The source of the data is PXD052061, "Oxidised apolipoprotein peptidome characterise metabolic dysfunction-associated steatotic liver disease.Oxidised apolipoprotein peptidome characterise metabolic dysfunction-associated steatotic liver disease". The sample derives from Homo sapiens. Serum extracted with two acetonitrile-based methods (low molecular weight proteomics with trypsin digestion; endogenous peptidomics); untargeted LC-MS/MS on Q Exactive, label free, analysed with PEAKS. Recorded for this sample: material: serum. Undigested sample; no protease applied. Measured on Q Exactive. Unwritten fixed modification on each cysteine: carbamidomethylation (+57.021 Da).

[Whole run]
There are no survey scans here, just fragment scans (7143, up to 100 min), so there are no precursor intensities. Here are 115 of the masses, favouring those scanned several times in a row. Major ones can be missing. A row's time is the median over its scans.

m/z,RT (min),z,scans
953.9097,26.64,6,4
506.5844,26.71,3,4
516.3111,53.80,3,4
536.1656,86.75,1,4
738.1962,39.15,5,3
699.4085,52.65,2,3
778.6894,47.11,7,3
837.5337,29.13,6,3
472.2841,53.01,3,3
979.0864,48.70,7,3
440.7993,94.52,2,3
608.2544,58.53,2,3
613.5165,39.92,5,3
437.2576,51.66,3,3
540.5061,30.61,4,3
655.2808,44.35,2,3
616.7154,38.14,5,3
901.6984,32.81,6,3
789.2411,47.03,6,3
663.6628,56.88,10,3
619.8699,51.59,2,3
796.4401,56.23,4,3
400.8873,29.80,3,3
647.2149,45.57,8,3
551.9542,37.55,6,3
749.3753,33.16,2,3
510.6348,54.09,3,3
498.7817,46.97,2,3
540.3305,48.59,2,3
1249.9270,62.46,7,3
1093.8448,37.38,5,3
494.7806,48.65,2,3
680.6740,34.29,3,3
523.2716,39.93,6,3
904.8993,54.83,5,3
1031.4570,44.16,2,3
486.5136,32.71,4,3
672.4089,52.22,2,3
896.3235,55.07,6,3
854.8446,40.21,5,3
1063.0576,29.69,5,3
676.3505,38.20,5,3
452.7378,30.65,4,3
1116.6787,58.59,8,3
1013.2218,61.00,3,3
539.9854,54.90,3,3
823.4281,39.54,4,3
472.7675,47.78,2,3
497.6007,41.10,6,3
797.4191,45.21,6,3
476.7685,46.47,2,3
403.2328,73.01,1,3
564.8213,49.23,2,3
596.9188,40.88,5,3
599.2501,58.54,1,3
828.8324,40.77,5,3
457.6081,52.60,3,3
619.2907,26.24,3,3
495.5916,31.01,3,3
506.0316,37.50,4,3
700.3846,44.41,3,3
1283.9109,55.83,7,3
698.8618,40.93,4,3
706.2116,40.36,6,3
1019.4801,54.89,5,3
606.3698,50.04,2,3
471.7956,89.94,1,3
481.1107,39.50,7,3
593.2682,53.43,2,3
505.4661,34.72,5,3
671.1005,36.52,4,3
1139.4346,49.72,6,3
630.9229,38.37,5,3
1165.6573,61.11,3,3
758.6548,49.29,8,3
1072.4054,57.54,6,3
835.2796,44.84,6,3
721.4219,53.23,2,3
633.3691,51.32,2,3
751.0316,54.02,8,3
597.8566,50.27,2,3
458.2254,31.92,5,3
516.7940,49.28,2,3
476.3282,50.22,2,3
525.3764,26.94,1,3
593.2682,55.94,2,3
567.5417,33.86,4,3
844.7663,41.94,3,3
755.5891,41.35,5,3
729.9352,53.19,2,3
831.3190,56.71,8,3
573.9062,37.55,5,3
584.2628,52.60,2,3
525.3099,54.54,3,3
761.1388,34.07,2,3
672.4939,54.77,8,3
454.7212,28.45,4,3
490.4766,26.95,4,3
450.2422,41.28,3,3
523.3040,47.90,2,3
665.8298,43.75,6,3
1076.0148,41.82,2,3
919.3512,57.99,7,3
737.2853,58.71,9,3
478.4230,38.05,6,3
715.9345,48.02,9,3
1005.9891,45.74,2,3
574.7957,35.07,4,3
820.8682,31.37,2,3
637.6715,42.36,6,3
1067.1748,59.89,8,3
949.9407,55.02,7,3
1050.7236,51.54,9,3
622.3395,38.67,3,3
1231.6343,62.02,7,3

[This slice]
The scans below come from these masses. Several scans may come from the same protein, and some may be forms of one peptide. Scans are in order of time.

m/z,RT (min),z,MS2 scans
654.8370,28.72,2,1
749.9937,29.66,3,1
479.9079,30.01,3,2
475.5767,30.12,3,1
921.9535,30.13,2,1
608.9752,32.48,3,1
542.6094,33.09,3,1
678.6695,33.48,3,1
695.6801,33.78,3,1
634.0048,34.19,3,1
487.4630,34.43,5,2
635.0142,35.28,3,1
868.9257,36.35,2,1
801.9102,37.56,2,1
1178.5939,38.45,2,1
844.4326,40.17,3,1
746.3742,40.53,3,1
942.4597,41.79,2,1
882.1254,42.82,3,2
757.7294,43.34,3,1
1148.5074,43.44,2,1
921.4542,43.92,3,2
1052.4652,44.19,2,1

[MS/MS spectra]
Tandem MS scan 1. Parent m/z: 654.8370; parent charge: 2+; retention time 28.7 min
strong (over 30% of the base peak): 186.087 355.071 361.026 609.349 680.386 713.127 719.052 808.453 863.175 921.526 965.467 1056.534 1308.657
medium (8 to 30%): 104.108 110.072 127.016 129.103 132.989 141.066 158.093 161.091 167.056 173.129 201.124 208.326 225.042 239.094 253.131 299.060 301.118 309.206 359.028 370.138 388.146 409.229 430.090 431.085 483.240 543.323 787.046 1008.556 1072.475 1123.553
Identified fragments:
  253.131 y2
  409.229 y3
  609.349 y5
  680.386 y6
  808.453 y7
  921.526 y8
  1008.556 y9
  186.087 b2
  301.118 b3
  388.146 b4
  1056.534 b10
  370.138 b4-H2O
  158.093 a2
  110.072 H immonium
Ranking:
1. NADSLQASLRPH: 0.99

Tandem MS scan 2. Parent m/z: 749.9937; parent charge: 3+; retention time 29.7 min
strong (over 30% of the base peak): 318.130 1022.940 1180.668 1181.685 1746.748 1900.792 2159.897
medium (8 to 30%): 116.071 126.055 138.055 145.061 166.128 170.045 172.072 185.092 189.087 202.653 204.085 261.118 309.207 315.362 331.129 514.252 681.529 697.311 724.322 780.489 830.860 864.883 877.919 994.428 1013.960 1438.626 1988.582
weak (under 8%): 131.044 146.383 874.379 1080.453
Identified fragments:
  261.118 y3
  189.087 b2
  697.311 b6
  724.322 b13^2
  1746.748 b16
  994.428 b19^2
  1022.940 b20^2
  331.129 y4-NH3
Ranking:
1. STGQWHSESGSFRPDSPGSGNA: 0.90

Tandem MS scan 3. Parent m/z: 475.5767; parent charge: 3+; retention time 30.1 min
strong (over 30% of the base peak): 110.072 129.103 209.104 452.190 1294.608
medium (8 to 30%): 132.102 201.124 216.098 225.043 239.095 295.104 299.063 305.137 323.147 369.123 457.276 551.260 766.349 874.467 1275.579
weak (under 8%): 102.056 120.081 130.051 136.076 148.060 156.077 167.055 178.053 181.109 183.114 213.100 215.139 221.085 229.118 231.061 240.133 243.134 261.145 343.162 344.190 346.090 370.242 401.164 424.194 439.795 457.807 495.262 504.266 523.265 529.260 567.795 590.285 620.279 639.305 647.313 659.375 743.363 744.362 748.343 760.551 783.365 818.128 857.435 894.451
Identified fragments:
  132.102 y1
  659.375 y6
  874.467 y8
  209.104 b2
  323.147 b3
  452.190 b4
  551.260 b5
  766.349 b7
  894.451 b8
  504.266 b9^2
  590.285 b11^2
  647.313 b12^2
  229.118 y2-NH3
  343.162 y3-H2O
  401.164 y4-NH3
  857.435 y8-NH3
  305.137 b3-H2O
  620.279 b6-H2O
  748.343 b7-H2O
  495.262 b9-H2O^2
  181.109 a2
  424.194 a4
  523.265 a5
  216.098 internal-SQ
  457.276 internal-SQKI
  102.056 E immonium
  110.072 H immonium
Ranking:
1. HANEVSQKIGDNL: 0.99

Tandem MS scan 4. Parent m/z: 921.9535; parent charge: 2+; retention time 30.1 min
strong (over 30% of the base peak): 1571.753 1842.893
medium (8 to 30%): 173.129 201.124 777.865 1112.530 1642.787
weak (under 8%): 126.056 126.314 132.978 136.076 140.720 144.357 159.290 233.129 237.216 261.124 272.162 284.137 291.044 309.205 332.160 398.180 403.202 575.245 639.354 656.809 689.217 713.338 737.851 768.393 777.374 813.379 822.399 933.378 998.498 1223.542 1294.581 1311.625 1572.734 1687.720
Identified fragments:
  284.137 y2
  398.180 y3
  639.354 y5
  768.393 y6
  1112.530 y9
  1311.625 y11
  737.851 y12^2
  1571.753 y13
  1642.787 y14
  201.124 b2
  272.162 b3
  777.374 y13-H2O^2
  777.865 y13-NH3^2
  813.379 y14-NH3^2
  173.129 a2
  1842.893 precursor
  233.129 internal-PY-CO
  261.124 internal-PY
  332.160 internal-APY
  403.202 internal-APYA
  575.245 internal-PYAQD
  136.076 Y immonium
Ranking:
1. SLAPYAQDTQEKLNHQ: 0.99

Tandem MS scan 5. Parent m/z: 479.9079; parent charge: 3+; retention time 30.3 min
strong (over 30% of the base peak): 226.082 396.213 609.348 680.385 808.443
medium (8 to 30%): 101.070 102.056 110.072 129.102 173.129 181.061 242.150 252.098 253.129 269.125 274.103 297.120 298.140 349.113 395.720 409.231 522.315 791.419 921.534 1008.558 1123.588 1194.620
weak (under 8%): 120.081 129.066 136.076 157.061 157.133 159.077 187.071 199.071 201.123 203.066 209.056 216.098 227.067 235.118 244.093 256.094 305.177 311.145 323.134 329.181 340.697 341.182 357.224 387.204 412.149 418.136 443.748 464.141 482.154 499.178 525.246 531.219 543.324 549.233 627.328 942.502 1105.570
Relative to scan 1, this peptide measures about 129.04 Da heavier. Recurring here: scan 1's y2, y3, y5, y6, y7, y8 and y9.
Identified fragments:
  253.129 y2
  409.231 y3
  522.315 y4
  609.348 y5
  305.177 y5^2
  680.385 y6
  340.697 y6^2
  808.443 y7
  921.534 y8
  1008.558 y9
  1123.588 y10
  1194.620 y11
  244.093 b2
  235.118 y2-H2O
  791.419 y7-NH3
  395.720 y7-H2O^2
  396.213 y7-NH3^2
  1105.570 y10-H2O
  226.082 b2-H2O
  227.067 b2-NH3
  297.120 b3-H2O
  412.149 b4-H2O
  499.178 b5-H2O
  102.056 a1
  216.098 a2
  159.077 internal-AS
  173.129 internal-SL-CO
  187.071 internal-AD
  201.123 internal-SL
  203.066 internal-DS
  242.150 internal-LQ
  256.094 internal-ADS-H2O
  274.103 internal-ADS
  329.181 internal-SLQ
  357.224 internal-SLR
  101.070 Q immonium
  110.072 H immonium
Ranking:
1. ENADSLQASLRPH: 0.99

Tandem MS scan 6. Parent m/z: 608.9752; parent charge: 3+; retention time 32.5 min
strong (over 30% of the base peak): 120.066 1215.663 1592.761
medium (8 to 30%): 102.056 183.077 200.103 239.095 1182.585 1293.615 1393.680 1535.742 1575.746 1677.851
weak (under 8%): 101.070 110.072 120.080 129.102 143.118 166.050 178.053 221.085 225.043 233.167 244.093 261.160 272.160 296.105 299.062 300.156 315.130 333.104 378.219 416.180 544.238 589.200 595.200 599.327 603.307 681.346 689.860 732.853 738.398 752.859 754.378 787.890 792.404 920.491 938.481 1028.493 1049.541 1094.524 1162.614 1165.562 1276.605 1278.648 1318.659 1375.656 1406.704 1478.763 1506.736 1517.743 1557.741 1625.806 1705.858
Identified fragments:
  120.066 y1
  1625.806 y14
  200.103 b2
  315.130 b3
  416.180 b4
  544.238 b5
  1028.493 b9
  1165.562 b10
  1293.615 b11
  1406.704 b12
  1535.742 b13
  1592.761 b14
  1705.858 b15
  102.056 y1-H2O
  272.160 y3-H2O
  183.077 b2-NH3
  1276.605 b11-NH3
  1517.743 b13-H2O
  1575.746 b14-NH3
  787.890 b14-H2O^2
  1677.851 a15
  603.307 precursor-NH3^3
  244.093 internal-QD
  300.156 internal-LEG
  101.070 Q immonium
  110.072 H immonium
Ranking:
1. AQDTQEKLNHQLEGLT: 0.99

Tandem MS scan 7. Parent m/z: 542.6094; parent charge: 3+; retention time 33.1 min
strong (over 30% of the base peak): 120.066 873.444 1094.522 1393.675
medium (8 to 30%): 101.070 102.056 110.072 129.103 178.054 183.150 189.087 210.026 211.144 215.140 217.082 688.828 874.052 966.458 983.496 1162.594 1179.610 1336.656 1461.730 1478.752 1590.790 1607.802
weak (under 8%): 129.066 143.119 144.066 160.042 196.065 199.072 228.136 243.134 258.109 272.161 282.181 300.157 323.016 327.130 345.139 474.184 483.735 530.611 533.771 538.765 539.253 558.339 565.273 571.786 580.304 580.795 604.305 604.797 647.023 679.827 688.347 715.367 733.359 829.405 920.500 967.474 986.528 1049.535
Against scan 6, the neutral mass is about 199.10 Da lighter. Recurring here: scan 6's y1. Shifted by that mass: scan 6's b4 to 217.082 (b2 here), b5 to 345.139 (b3 here), b9 to 829.405 (b7 here), b10 to 966.458 (b8 here), b11 to 1094.522 (b9 here).
Identified fragments:
  120.066 y1
  217.082 b2
  345.139 b3
  474.184 b4
  715.367 b6
  829.405 b7
  966.458 b8
  483.735 b8^2
  1094.522 b9
  604.305 b10^2
  1336.656 b11
  1393.675 b12
  102.056 y1-H2O
  215.140 y2-H2O
  272.161 y3-H2O
  199.072 b2-H2O
  327.130 b3-H2O
  538.765 b9-H2O^2
  539.253 b9-NH3^2
  688.828 b12-NH3^2
  189.087 a2
  228.136 internal-LN
  243.134 internal-LE
  258.109 internal-QE
  300.157 internal-LEG
  101.070 Q immonium
  110.072 H immonium
Ranking:
1. DTQEKLNHQLEGLT: 0.99

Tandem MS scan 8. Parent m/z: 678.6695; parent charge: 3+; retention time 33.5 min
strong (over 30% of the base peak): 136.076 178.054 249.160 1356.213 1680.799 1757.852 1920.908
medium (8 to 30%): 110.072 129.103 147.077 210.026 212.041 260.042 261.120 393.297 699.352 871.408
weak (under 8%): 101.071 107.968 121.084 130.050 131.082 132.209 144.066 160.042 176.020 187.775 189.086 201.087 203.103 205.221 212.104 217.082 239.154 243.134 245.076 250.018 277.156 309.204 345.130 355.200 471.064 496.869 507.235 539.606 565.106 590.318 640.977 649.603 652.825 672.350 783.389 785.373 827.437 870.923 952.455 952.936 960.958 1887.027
Identified fragments:
  147.077 y1
  261.120 y2
  699.352 y5
  827.437 y6
  672.350 y11^2
  1757.852 y15
  1920.908 y16
  960.958 y16^2
  640.977 y16^3
  277.156 b2
  130.050 y1-NH3
  785.373 y13-NH3^2
  870.923 y15-NH3^2
  952.455 y16-NH3^2
  249.160 a2
  189.086 internal-TS
  217.082 internal-DT
  101.071 Q immonium
  136.076 Y immonium
Ranking:
1. IYGNQDTSSQLKKFYNQ: 0.90

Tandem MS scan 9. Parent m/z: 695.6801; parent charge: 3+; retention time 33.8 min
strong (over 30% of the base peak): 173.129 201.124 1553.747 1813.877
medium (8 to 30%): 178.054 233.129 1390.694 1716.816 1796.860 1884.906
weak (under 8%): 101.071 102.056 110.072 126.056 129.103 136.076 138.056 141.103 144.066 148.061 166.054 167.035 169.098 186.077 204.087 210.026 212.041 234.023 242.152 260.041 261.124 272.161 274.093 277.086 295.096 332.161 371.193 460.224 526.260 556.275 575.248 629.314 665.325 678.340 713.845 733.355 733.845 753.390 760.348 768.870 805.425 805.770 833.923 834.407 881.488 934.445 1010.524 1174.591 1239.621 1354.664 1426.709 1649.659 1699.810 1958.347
Compared with scan 4, this peptide measures about 242.13 Da heavier. Shared peaks include that scan's b2 and b3. Shifted by that mass: that scan's y2 to 526.260 (y4 here), y5 to 881.488 (y7 here), y6 to 1010.524 (y8 here), y9 to 1354.664 (y11 here), y11 to 1553.747 (y13 here).
Identified fragments:
  148.061 y1
  526.260 y4
  753.390 y6
  881.488 y7
  1010.524 y8
  1239.621 y10
  1354.664 y11
  1553.747 y13
  1716.816 y14
  1813.877 y15
  1884.906 y16
  201.124 b2
  272.161 b3
  371.193 y3-H2O
  733.355 y12-NH3^2
  768.870 y13-NH3^2
  1699.810 y14-NH3
  1796.860 y15-NH3
  934.445 y16-NH3^2
  173.129 a2
  141.103 internal-AP-CO
  169.098 internal-AP
  233.129 internal-PY-CO
  242.152 internal-QL
  261.124 internal-PY
  332.161 internal-APY
  575.248 internal-PYAQD
  101.071 Q immonium
  102.056 E immonium
  110.072 H immonium
  136.076 Y immonium
Ranking:
1. SLAPYAQDTQEKLNHQLE: 0.99

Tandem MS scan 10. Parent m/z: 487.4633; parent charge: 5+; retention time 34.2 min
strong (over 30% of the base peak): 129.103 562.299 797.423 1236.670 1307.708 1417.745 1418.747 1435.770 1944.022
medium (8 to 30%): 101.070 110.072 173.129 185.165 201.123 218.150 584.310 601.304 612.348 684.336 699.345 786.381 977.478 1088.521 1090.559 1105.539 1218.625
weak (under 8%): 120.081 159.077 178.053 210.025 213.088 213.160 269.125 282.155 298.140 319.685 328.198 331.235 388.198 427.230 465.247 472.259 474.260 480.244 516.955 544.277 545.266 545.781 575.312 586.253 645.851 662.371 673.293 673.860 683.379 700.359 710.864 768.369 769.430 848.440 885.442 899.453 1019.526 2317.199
Identified fragments:
  218.150 y2
  331.235 y3
  1236.670 y11
  1307.708 y12
  1435.770 y13
  516.955 y14^3
  584.310 y16^3
  213.160 b2
  612.348 b5
  683.379 b6
  885.442 b8
  201.123 y2-NH3
  1019.526 y9-NH3
  645.851 y12-NH3^2
  1417.745 y13-H2O
  1418.747 y13-NH3
  2317.199 y21-NH3
  185.165 a2
  159.077 internal-AS
  101.070 Q immonium
  110.072 H immonium
Ranking:
1. VLRENADSLQASLRPHADELKA: 0.90

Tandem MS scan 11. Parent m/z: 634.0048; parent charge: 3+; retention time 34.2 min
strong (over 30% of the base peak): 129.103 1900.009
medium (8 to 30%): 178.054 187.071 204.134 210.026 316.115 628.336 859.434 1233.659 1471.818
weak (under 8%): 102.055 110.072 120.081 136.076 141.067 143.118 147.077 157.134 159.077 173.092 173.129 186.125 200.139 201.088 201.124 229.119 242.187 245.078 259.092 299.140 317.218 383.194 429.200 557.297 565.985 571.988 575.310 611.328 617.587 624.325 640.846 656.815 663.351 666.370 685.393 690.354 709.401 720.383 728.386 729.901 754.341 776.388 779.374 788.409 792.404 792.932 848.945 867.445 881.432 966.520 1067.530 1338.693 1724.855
Identified fragments:
  204.134 y2
  317.218 y3
  575.310 y5
  788.409 y7
  1471.818 y13
  571.988 y15^3
  187.071 b2
  316.115 b3
  429.200 b4
  557.297 b5
  628.336 b6
  663.351 b12^2
  792.404 b14^2
  848.945 b15^2
  186.125 y2-H2O
  966.520 b9-H2O
  159.077 a2
  1900.009 precursor
  102.055 E immonium
Ranking:
1. ADELKAKIDQNVEELKG: 0.99

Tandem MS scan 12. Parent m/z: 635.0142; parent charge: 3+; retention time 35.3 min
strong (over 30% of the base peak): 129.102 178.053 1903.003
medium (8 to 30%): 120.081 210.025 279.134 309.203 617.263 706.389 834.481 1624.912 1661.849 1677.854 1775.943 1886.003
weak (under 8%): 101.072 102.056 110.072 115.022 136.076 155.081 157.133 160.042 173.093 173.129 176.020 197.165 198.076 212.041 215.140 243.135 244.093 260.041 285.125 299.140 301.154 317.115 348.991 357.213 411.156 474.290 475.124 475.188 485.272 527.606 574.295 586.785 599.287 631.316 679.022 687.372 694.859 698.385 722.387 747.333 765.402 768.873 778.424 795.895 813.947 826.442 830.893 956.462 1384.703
Identified fragments:
  279.134 y2
  706.389 y6
  834.481 y7
  474.290 y8^2
  1661.849 y14
  357.213 b3
  485.272 b4
  243.135 b4^2
  698.385 b6
  956.462 b8
  1624.912 b14
  765.402 y13-NH3^2
  101.072 Q immonium
  102.056 E immonium
  136.076 Y immonium
Ranking:
1. KIDQNVEELKGRLTPY: 0.99

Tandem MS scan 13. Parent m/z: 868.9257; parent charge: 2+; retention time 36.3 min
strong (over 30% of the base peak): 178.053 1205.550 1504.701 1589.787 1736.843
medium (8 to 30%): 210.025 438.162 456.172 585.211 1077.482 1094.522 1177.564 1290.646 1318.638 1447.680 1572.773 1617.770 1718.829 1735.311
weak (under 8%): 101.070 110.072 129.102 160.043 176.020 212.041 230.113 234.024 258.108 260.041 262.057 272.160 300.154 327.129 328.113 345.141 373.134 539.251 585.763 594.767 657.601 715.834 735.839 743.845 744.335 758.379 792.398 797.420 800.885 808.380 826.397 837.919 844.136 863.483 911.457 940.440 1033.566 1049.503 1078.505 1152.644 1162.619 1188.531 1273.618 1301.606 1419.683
Relative to scan 6, the neutral mass is about 88.07 Da lighter. Shifted by that mass: scan 6's b4 to 328.113 (b3 here), b5 to 456.172 (b4 here), b9 to 940.440 (b8 here), b10 to 1077.482 (b9 here), b11 to 1205.550 (b10 here).
Identified fragments:
  797.420 y7
  911.457 y8
  1152.644 y10
  328.113 b3
  456.172 b4
  585.211 b5
  826.397 b7
  940.440 b8
  1077.482 b9
  539.251 b9^2
  1205.550 b10
  1318.638 b11
  1447.680 b12
  1504.701 b13
  1617.770 b14
  272.160 y3-H2O
  438.162 b4-H2O
  808.380 b7-H2O
  1188.531 b10-NH3
  594.767 b10-NH3^2
  1301.606 b11-NH3
  715.834 b12-NH3^2
  743.845 b13-H2O^2
  744.335 b13-NH3^2
  800.885 b14-NH3^2
  1049.503 a9
  1177.564 a10
  1290.646 a11
  1419.683 a12
  1589.787 a14
  1736.843 precursor
  230.113 internal-TQ
  258.108 internal-QE
  300.154 internal-LEG
  327.129 internal-DTQ-H2O
  345.141 internal-DTQ
  101.070 Q immonium
  110.072 H immonium
Ranking:
1. [-17.0265]-QDTQEKLNHQLEGLT: 0.99

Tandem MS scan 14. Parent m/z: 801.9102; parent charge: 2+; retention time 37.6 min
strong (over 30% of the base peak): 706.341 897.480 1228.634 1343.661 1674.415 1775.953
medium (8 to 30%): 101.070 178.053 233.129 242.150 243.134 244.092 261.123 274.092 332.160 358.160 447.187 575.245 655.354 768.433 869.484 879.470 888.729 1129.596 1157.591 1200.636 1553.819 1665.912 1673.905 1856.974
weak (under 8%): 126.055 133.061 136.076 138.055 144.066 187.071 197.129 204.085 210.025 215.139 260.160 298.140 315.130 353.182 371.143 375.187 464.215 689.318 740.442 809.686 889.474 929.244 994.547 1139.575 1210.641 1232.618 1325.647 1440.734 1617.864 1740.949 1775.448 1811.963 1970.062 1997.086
Identified fragments:
  260.160 y2
  375.187 y3
  706.341 y6
  1232.618 y10
  243.134 b2
  655.354 b5
  768.433 b6
  897.480 b7
  1157.591 b9
  1228.634 b10
  1343.661 b11
  242.150 y2-H2O
  358.160 y3-NH3
  689.318 y6-NH3
  353.182 b3-H2O
  879.470 b7-H2O
  1139.575 b9-H2O
  1325.647 b11-H2O
  215.139 a2
  740.442 a6
  869.484 a7
  1129.596 a9
  1200.636 a10
  187.071 internal-AD
  233.129 internal-PY-CO
  244.092 internal-DQ
  261.123 internal-PY
  315.130 internal-ADQ
  332.160 internal-PYA
  447.187 internal-PYAD
  575.245 internal-PYADQ
  101.070 Q immonium
  136.076 Y immonium
Ranking:
1. ELQQRLEPYADQL: 0.99

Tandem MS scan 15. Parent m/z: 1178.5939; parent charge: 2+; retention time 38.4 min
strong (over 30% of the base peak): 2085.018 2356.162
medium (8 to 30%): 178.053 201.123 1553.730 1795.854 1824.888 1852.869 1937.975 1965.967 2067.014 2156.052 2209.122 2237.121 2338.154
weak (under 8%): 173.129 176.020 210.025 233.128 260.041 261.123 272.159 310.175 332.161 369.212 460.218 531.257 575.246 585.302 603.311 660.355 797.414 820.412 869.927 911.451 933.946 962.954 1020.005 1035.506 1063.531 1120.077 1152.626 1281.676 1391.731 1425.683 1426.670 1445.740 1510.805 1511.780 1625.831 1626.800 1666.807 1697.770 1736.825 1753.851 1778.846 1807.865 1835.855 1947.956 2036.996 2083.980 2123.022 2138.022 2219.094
Against scan 9, the neutral mass is about 271.15 Da heavier. The peaks in common include scan 9's b2 and b3. Shifted by that mass: that scan's y4 to 797.414 (y7 here), y7 to 1152.626 (y10 here), y8 to 1281.676 (y11 here), y10 to 1510.805 (y13 here), y11 to 1625.831 (y14 here).
Identified fragments:
  660.355 y6
  797.414 y7
  911.451 y8
  1152.626 y10
  1281.676 y11
  1510.805 y13
  1625.831 y14
  1753.851 y15
  2085.018 y18
  2156.052 y19
  201.123 b2
  272.159 b3
  369.212 b4
  603.311 b6
  1445.740 b13
  1824.888 b16
  1937.975 b17
  2067.014 b18
  2237.121 b20
  1391.731 y12-H2O
  1736.825 y15-NH3
  2138.022 y19-H2O
  585.302 b6-H2O
  1807.865 b16-NH3
  2219.094 b20-H2O
  173.129 a2
  2209.122 a20
  2356.162 precursor
  233.128 internal-PY-CO
  261.123 internal-PY
  332.161 internal-APY
  460.218 internal-PYAQ
  575.246 internal-PYAQD
Ranking:
1. SLAPYAQDTQEKLNHQLEGLT: 0.99

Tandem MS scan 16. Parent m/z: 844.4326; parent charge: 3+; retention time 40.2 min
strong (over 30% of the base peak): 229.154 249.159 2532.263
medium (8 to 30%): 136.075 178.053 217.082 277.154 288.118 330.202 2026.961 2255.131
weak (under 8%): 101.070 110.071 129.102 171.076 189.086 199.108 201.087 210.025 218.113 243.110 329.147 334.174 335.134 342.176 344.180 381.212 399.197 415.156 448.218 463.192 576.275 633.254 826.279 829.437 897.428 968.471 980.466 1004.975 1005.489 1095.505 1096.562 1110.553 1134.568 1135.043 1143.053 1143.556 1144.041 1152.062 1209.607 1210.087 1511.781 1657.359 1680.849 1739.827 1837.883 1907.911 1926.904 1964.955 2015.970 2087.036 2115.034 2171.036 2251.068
Relative to scan 8, the neutral mass is about 497.29 Da heavier. Recurring here: that scan's b2. Shifted by that mass, divided by the ion's charge: scan 8's y15 to 2255.131 (y20 here), y16^2 to 1209.607 (y21^2 here).
Identified fragments:
  229.154 y2
  330.202 y3
  2255.131 y20
  1209.607 y21^2
  277.154 b2
  334.174 b3
  448.218 b4
  576.275 b5
  2015.970 b17
  2115.034 b18
  1152.062 b20^2
  1143.053 b20-H2O^2
  1143.556 b20-NH3^2
  249.159 a2
  171.076 internal-TS-H2O
  189.086 internal-TS
  199.108 internal-TP
  217.082 internal-DT
  243.110 internal-NQ
  335.134 internal-YGN
  342.176 internal-NQV
  415.156 internal-GNQD
  463.192 internal-YGNQ
  101.070 Q immonium
  136.075 Y immonium
Ranking:
1. IYGNQDTSSQLKKFYNQVSTPL: 0.90

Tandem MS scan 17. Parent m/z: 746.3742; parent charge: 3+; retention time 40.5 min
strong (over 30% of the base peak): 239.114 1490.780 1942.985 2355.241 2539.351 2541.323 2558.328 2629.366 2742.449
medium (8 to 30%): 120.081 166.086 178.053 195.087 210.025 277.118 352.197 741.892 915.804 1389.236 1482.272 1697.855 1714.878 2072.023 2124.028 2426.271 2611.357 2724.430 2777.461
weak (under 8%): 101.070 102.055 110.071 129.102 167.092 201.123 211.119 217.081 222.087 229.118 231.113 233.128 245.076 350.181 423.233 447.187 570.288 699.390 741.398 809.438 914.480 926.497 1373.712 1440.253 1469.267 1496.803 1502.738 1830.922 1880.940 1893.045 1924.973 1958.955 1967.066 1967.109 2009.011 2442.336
Identified fragments:
  166.086 y1
  1880.940 y16
  2009.011 y17
  2124.028 y18
  229.118 b2
  570.288 b5
  1496.803 b13
  914.480 b16^2
  1942.985 b17
  2072.023 b18
  277.118 y2-H2O
  1924.973 b17-H2O
  201.123 a2
  101.070 Q immonium
  102.055 E immonium
  120.081 F immonium
Ranking:
1. IDQNVEELKGRLTPYADEF: 0.90

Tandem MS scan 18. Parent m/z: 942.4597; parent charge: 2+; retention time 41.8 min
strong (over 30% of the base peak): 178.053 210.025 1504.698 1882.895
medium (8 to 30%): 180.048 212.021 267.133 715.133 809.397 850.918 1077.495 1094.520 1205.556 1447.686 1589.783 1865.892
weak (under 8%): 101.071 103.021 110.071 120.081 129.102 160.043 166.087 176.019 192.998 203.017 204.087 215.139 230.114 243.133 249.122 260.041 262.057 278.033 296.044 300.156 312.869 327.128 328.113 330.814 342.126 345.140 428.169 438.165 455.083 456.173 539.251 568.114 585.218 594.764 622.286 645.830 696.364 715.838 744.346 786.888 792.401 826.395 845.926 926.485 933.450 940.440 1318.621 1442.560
Against scan 13, this peptide measures about 147.07 Da heavier. Recurring here: that scan's b7, b8, b9, b9^2, b10, b11, b12 and b13.
Identified fragments:
  166.087 y1
  267.133 y2
  328.113 b3
  456.173 b4
  585.218 b5
  826.395 b7
  940.440 b8
  1077.495 b9
  539.251 b9^2
  1205.556 b10
  1318.621 b11
  1447.686 b12
  1504.698 b13
  809.397 b14^2
  249.122 y2-H2O
  926.485 y8-H2O
  438.165 b4-H2O
  594.764 b10-NH3^2
  715.838 b12-NH3^2
  744.346 b13-NH3^2
  850.918 b15-H2O^2
  933.450 precursor-H2O^2
  300.156 internal-LEG
  327.128 internal-DTQ-H2O
  345.140 internal-DTQ
  101.071 Q immonium
  110.071 H immonium
  120.081 F immonium
Ranking:
1. [-17.0265]-QDTQEKLNHQLEGLTF: 0.99

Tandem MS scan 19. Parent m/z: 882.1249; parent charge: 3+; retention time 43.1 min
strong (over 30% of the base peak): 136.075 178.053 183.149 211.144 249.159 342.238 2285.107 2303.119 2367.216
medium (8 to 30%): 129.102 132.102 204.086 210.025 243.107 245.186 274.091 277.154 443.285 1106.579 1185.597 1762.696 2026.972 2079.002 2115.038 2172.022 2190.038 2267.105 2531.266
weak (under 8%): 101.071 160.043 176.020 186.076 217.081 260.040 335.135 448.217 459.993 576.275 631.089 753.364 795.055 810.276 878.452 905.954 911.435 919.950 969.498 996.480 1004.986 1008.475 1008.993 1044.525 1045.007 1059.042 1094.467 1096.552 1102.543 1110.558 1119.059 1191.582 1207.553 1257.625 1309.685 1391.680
Relative to scan 16, the neutral mass is about 113.08 Da heavier. Shared peaks include that scan's b2, b4, b5 and b18. Shifted by that mass: scan 16's y2 to 342.238 (y3 here), y3 to 443.285 (y4 here).
Identified fragments:
  132.102 y1
  245.186 y2
  342.238 y3
  443.285 y4
  2531.266 y22
  277.154 b2
  448.217 b4
  576.275 b5
  1094.467 b10
  1207.553 b11
  2115.038 b18
  2303.119 b20
  1257.625 y22-NH3^2
  2285.107 b20-H2O
  1191.582 b21-H2O^2
  249.159 a2
  183.149 internal-PL-CO
  211.144 internal-PL
  217.081 internal-DT
  243.107 internal-NQ
  335.135 internal-YGN
  101.071 Q immonium
  136.075 Y immonium
Ranking:
1. IYGNQDTSSQLKKFYNQVSTPLL: 0.99

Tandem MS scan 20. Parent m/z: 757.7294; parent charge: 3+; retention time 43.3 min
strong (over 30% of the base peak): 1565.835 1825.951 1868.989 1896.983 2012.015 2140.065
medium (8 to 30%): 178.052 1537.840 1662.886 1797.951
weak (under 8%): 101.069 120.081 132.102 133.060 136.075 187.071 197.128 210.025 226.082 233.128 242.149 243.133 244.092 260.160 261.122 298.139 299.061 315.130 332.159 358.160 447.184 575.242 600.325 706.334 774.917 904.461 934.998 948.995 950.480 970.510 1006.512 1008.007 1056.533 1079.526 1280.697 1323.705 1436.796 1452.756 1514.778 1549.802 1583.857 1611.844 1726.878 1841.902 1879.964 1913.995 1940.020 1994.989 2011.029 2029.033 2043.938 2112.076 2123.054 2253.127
Relative to scan 14, the neutral mass is about 668.36 Da heavier. Recurring here: that scan's y2 and y6. Moved by the same mass: scan 14's b5 to 1323.705 (b11 here), b6 to 1436.796 (b12 here), b7 to 1565.835 (b13 here), b9 to 1825.951 (b15 here), b10 to 1896.983 (b16 here).
Identified fragments:
  132.102 y1
  260.160 y2
  706.334 y6
  1323.705 b11
  1436.796 b12
  1565.835 b13
  1662.886 b14
  1825.951 b15
  1896.983 b16
  948.995 b16^2
  2012.015 b17
  1006.512 b17^2
  2140.065 b18
  242.149 y2-H2O
  243.133 y2-NH3
  358.160 y3-NH3
  1879.964 b16-NH3
  1994.989 b17-NH3
  2123.054 b18-NH3
  1537.840 a13
  1797.951 a15
  1868.989 a16
  2112.076 a18
  187.071 internal-AD
  233.128 internal-PY-CO
  244.092 internal-DQ
  261.122 internal-PY
  315.130 internal-ADQ
  332.159 internal-PYA
  447.184 internal-PYAD
  575.242 internal-PYADQ
  101.069 Q immonium
  136.075 Y immonium
Ranking:
1. IGDNLRELQQRLEPYADQL: 0.90

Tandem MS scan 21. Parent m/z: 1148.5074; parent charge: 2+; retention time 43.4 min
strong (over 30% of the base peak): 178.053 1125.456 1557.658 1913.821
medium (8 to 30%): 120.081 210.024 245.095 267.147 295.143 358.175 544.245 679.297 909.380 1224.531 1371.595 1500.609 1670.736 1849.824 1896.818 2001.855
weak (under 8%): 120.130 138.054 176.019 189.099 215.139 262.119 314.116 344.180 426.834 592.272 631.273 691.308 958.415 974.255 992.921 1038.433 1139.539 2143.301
Identified fragments:
  592.272 y6
  679.297 y7
  909.380 y9
  1038.433 y10
  1125.456 y11
  1224.531 y12
  1371.595 y13
  1500.609 y14
  1557.658 y15
  1670.736 y16
  2001.855 y19
  295.143 b2
  1896.818 y18-H2O
  992.921 y19-NH3^2
  267.147 a2
  245.095 internal-PM[+15.9949]
  358.175 internal-PM[+15.9949]L
  691.308 internal-PM[+15.9949]LGEF
  120.081 F immonium
Ranking:
1. FFSPM[+15.9949]LGEFVSETESRGSESG: 0.99

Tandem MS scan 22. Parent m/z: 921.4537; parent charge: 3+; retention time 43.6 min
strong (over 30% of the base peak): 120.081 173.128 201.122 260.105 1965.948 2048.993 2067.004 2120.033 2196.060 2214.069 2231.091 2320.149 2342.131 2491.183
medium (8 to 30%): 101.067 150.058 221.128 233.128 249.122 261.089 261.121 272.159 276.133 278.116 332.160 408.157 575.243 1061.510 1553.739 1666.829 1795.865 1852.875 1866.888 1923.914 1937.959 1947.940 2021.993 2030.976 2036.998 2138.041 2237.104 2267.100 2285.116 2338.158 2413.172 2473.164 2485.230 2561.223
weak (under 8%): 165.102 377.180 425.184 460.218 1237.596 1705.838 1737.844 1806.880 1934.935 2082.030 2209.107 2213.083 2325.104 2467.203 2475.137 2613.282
Against scan 15, this peptide measures about 406.17 Da heavier. Shared peaks include that scan's b2, b3, b17, b18 and b20. Moved by the same mass: scan 15's y18 to 2491.183 (y21 here).
Identified fragments:
  150.058 y1
  278.116 y2
  425.184 y3
  2491.183 y21
  201.122 b2
  272.159 b3
  1937.959 b17
  2067.004 b18
  2237.104 b20
  2338.158 b21
  2485.230 b22
  2613.282 b23
  260.105 y2-H2O
  261.089 y2-NH3
  408.157 y3-NH3
  2473.164 y21-H2O
  1806.880 b16-H2O
  2048.993 b18-H2O
  2320.149 b21-H2O
  2467.203 b22-H2O
  173.128 a2
  2209.107 a20
  221.128 internal-TF-CO
  233.128 internal-PY-CO
  249.122 internal-TF
  261.121 internal-PY
  276.133 internal-FQ
  332.160 internal-APY
  377.180 internal-TFQ
  460.218 internal-PYAQ
  575.243 internal-PYAQD
  120.081 F immonium
Ranking:
1. SLAPYAQDTQEKLNHQLEGLTFQM: 0.90

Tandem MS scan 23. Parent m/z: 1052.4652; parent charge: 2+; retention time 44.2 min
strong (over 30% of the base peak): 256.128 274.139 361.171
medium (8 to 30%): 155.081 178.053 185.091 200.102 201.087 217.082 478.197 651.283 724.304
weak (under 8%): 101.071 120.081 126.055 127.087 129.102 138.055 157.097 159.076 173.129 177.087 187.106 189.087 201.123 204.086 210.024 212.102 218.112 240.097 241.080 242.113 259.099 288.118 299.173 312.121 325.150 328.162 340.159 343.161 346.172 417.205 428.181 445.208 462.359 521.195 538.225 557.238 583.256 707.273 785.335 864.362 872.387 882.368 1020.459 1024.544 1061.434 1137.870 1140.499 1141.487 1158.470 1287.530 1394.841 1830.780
Identified fragments:
  177.087 y2
  274.139 y3
  361.171 y4
  212.102 b2
  538.225 b5
  724.304 b6
  882.368 b8
  1158.470 b10
  1287.530 b11
  1830.780 b17
  159.076 y2-H2O
  256.128 y3-H2O
  343.161 y4-H2O
  521.195 b5-NH3
  707.273 b6-NH3
  864.362 b8-H2O
  127.087 internal-PG-CO
  155.081 internal-PG
  157.097 internal-SP-CO
  185.091 internal-SP
  187.106 internal-VS
  242.113 internal-SPG
  557.238 internal-PDWGT
  120.081 F immonium
Ranking:
1. PNNPDWGTFEEVSGNVSPGT: 0.90

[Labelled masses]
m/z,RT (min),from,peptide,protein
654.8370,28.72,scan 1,NADSLQASLRPH,APOA4
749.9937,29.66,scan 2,STGQWHSESGSFRPDSPGSGNA,FGA
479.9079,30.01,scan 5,ENADSLQASLRPH,APOA4
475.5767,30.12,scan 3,HANEVSQKIGDNL,APOA4
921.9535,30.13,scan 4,SLAPYAQDTQEKLNHQ,APOA4
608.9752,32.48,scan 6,AQDTQEKLNHQLEGLT,APOA4
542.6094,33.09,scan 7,DTQEKLNHQLEGLT,APOA4
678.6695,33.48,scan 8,IYGNQDTSSQLKKFYNQ,ITIH2
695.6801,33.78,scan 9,SLAPYAQDTQEKLNHQLE,APOA4
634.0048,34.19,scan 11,ADELKAKIDQNVEELKG,APOA4
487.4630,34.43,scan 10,VLRENADSLQASLRPHADELKA,APOA4
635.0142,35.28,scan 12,KIDQNVEELKGRLTPY,APOA4
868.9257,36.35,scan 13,[-17.0265]-QDTQEKLNHQLEGLT,APOA4
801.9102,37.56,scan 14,ELQQRLEPYADQL,APOA4
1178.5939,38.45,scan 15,SLAPYAQDTQEKLNHQLEGLT,APOA4
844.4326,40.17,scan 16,IYGNQDTSSQLKKFYNQVSTPL,ITIH2
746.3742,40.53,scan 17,IDQNVEELKGRLTPYADEF,APOA4
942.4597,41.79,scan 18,[-17.0265]-QDTQEKLNHQLEGLTF,APOA4
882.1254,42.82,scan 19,IYGNQDTSSQLKKFYNQVSTPLL,ITIH2
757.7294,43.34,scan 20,IGDNLRELQQRLEPYADQL,APOA4
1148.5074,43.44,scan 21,FFSPM[+15.9949]LGEFVSETESRGSESG,FGA
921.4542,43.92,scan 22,SLAPYAQDTQEKLNHQLEGLTFQM,APOA4
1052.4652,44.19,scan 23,PNNPDWGTFEEVSGNVSPGT,FGA

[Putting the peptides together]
- Scans 1, 3, 4, 5, 6, 7, 9, 10, 11, 12, 13, 14, 15, 17, 18, 20 and 22: 17 peptides of Apolipoprotein A-IV (APOA4, P06727). These scans cover residues 116-142, 167-208 and 222-245 of its 396 residues.
- Scans 2, 21 and 23: 3 peptides of Fibrinogen alpha chain (FGA, P02671). These scans cover residues 382-403, 405-424 and 532-552 of its 866 residues.
- Scans 8, 16 and 19: 3 peptides of Inter-alpha-trypsin inhibitor heavy chain H2 (ITIH2, P19823). These scans cover residues 476-498 of its 946 residues.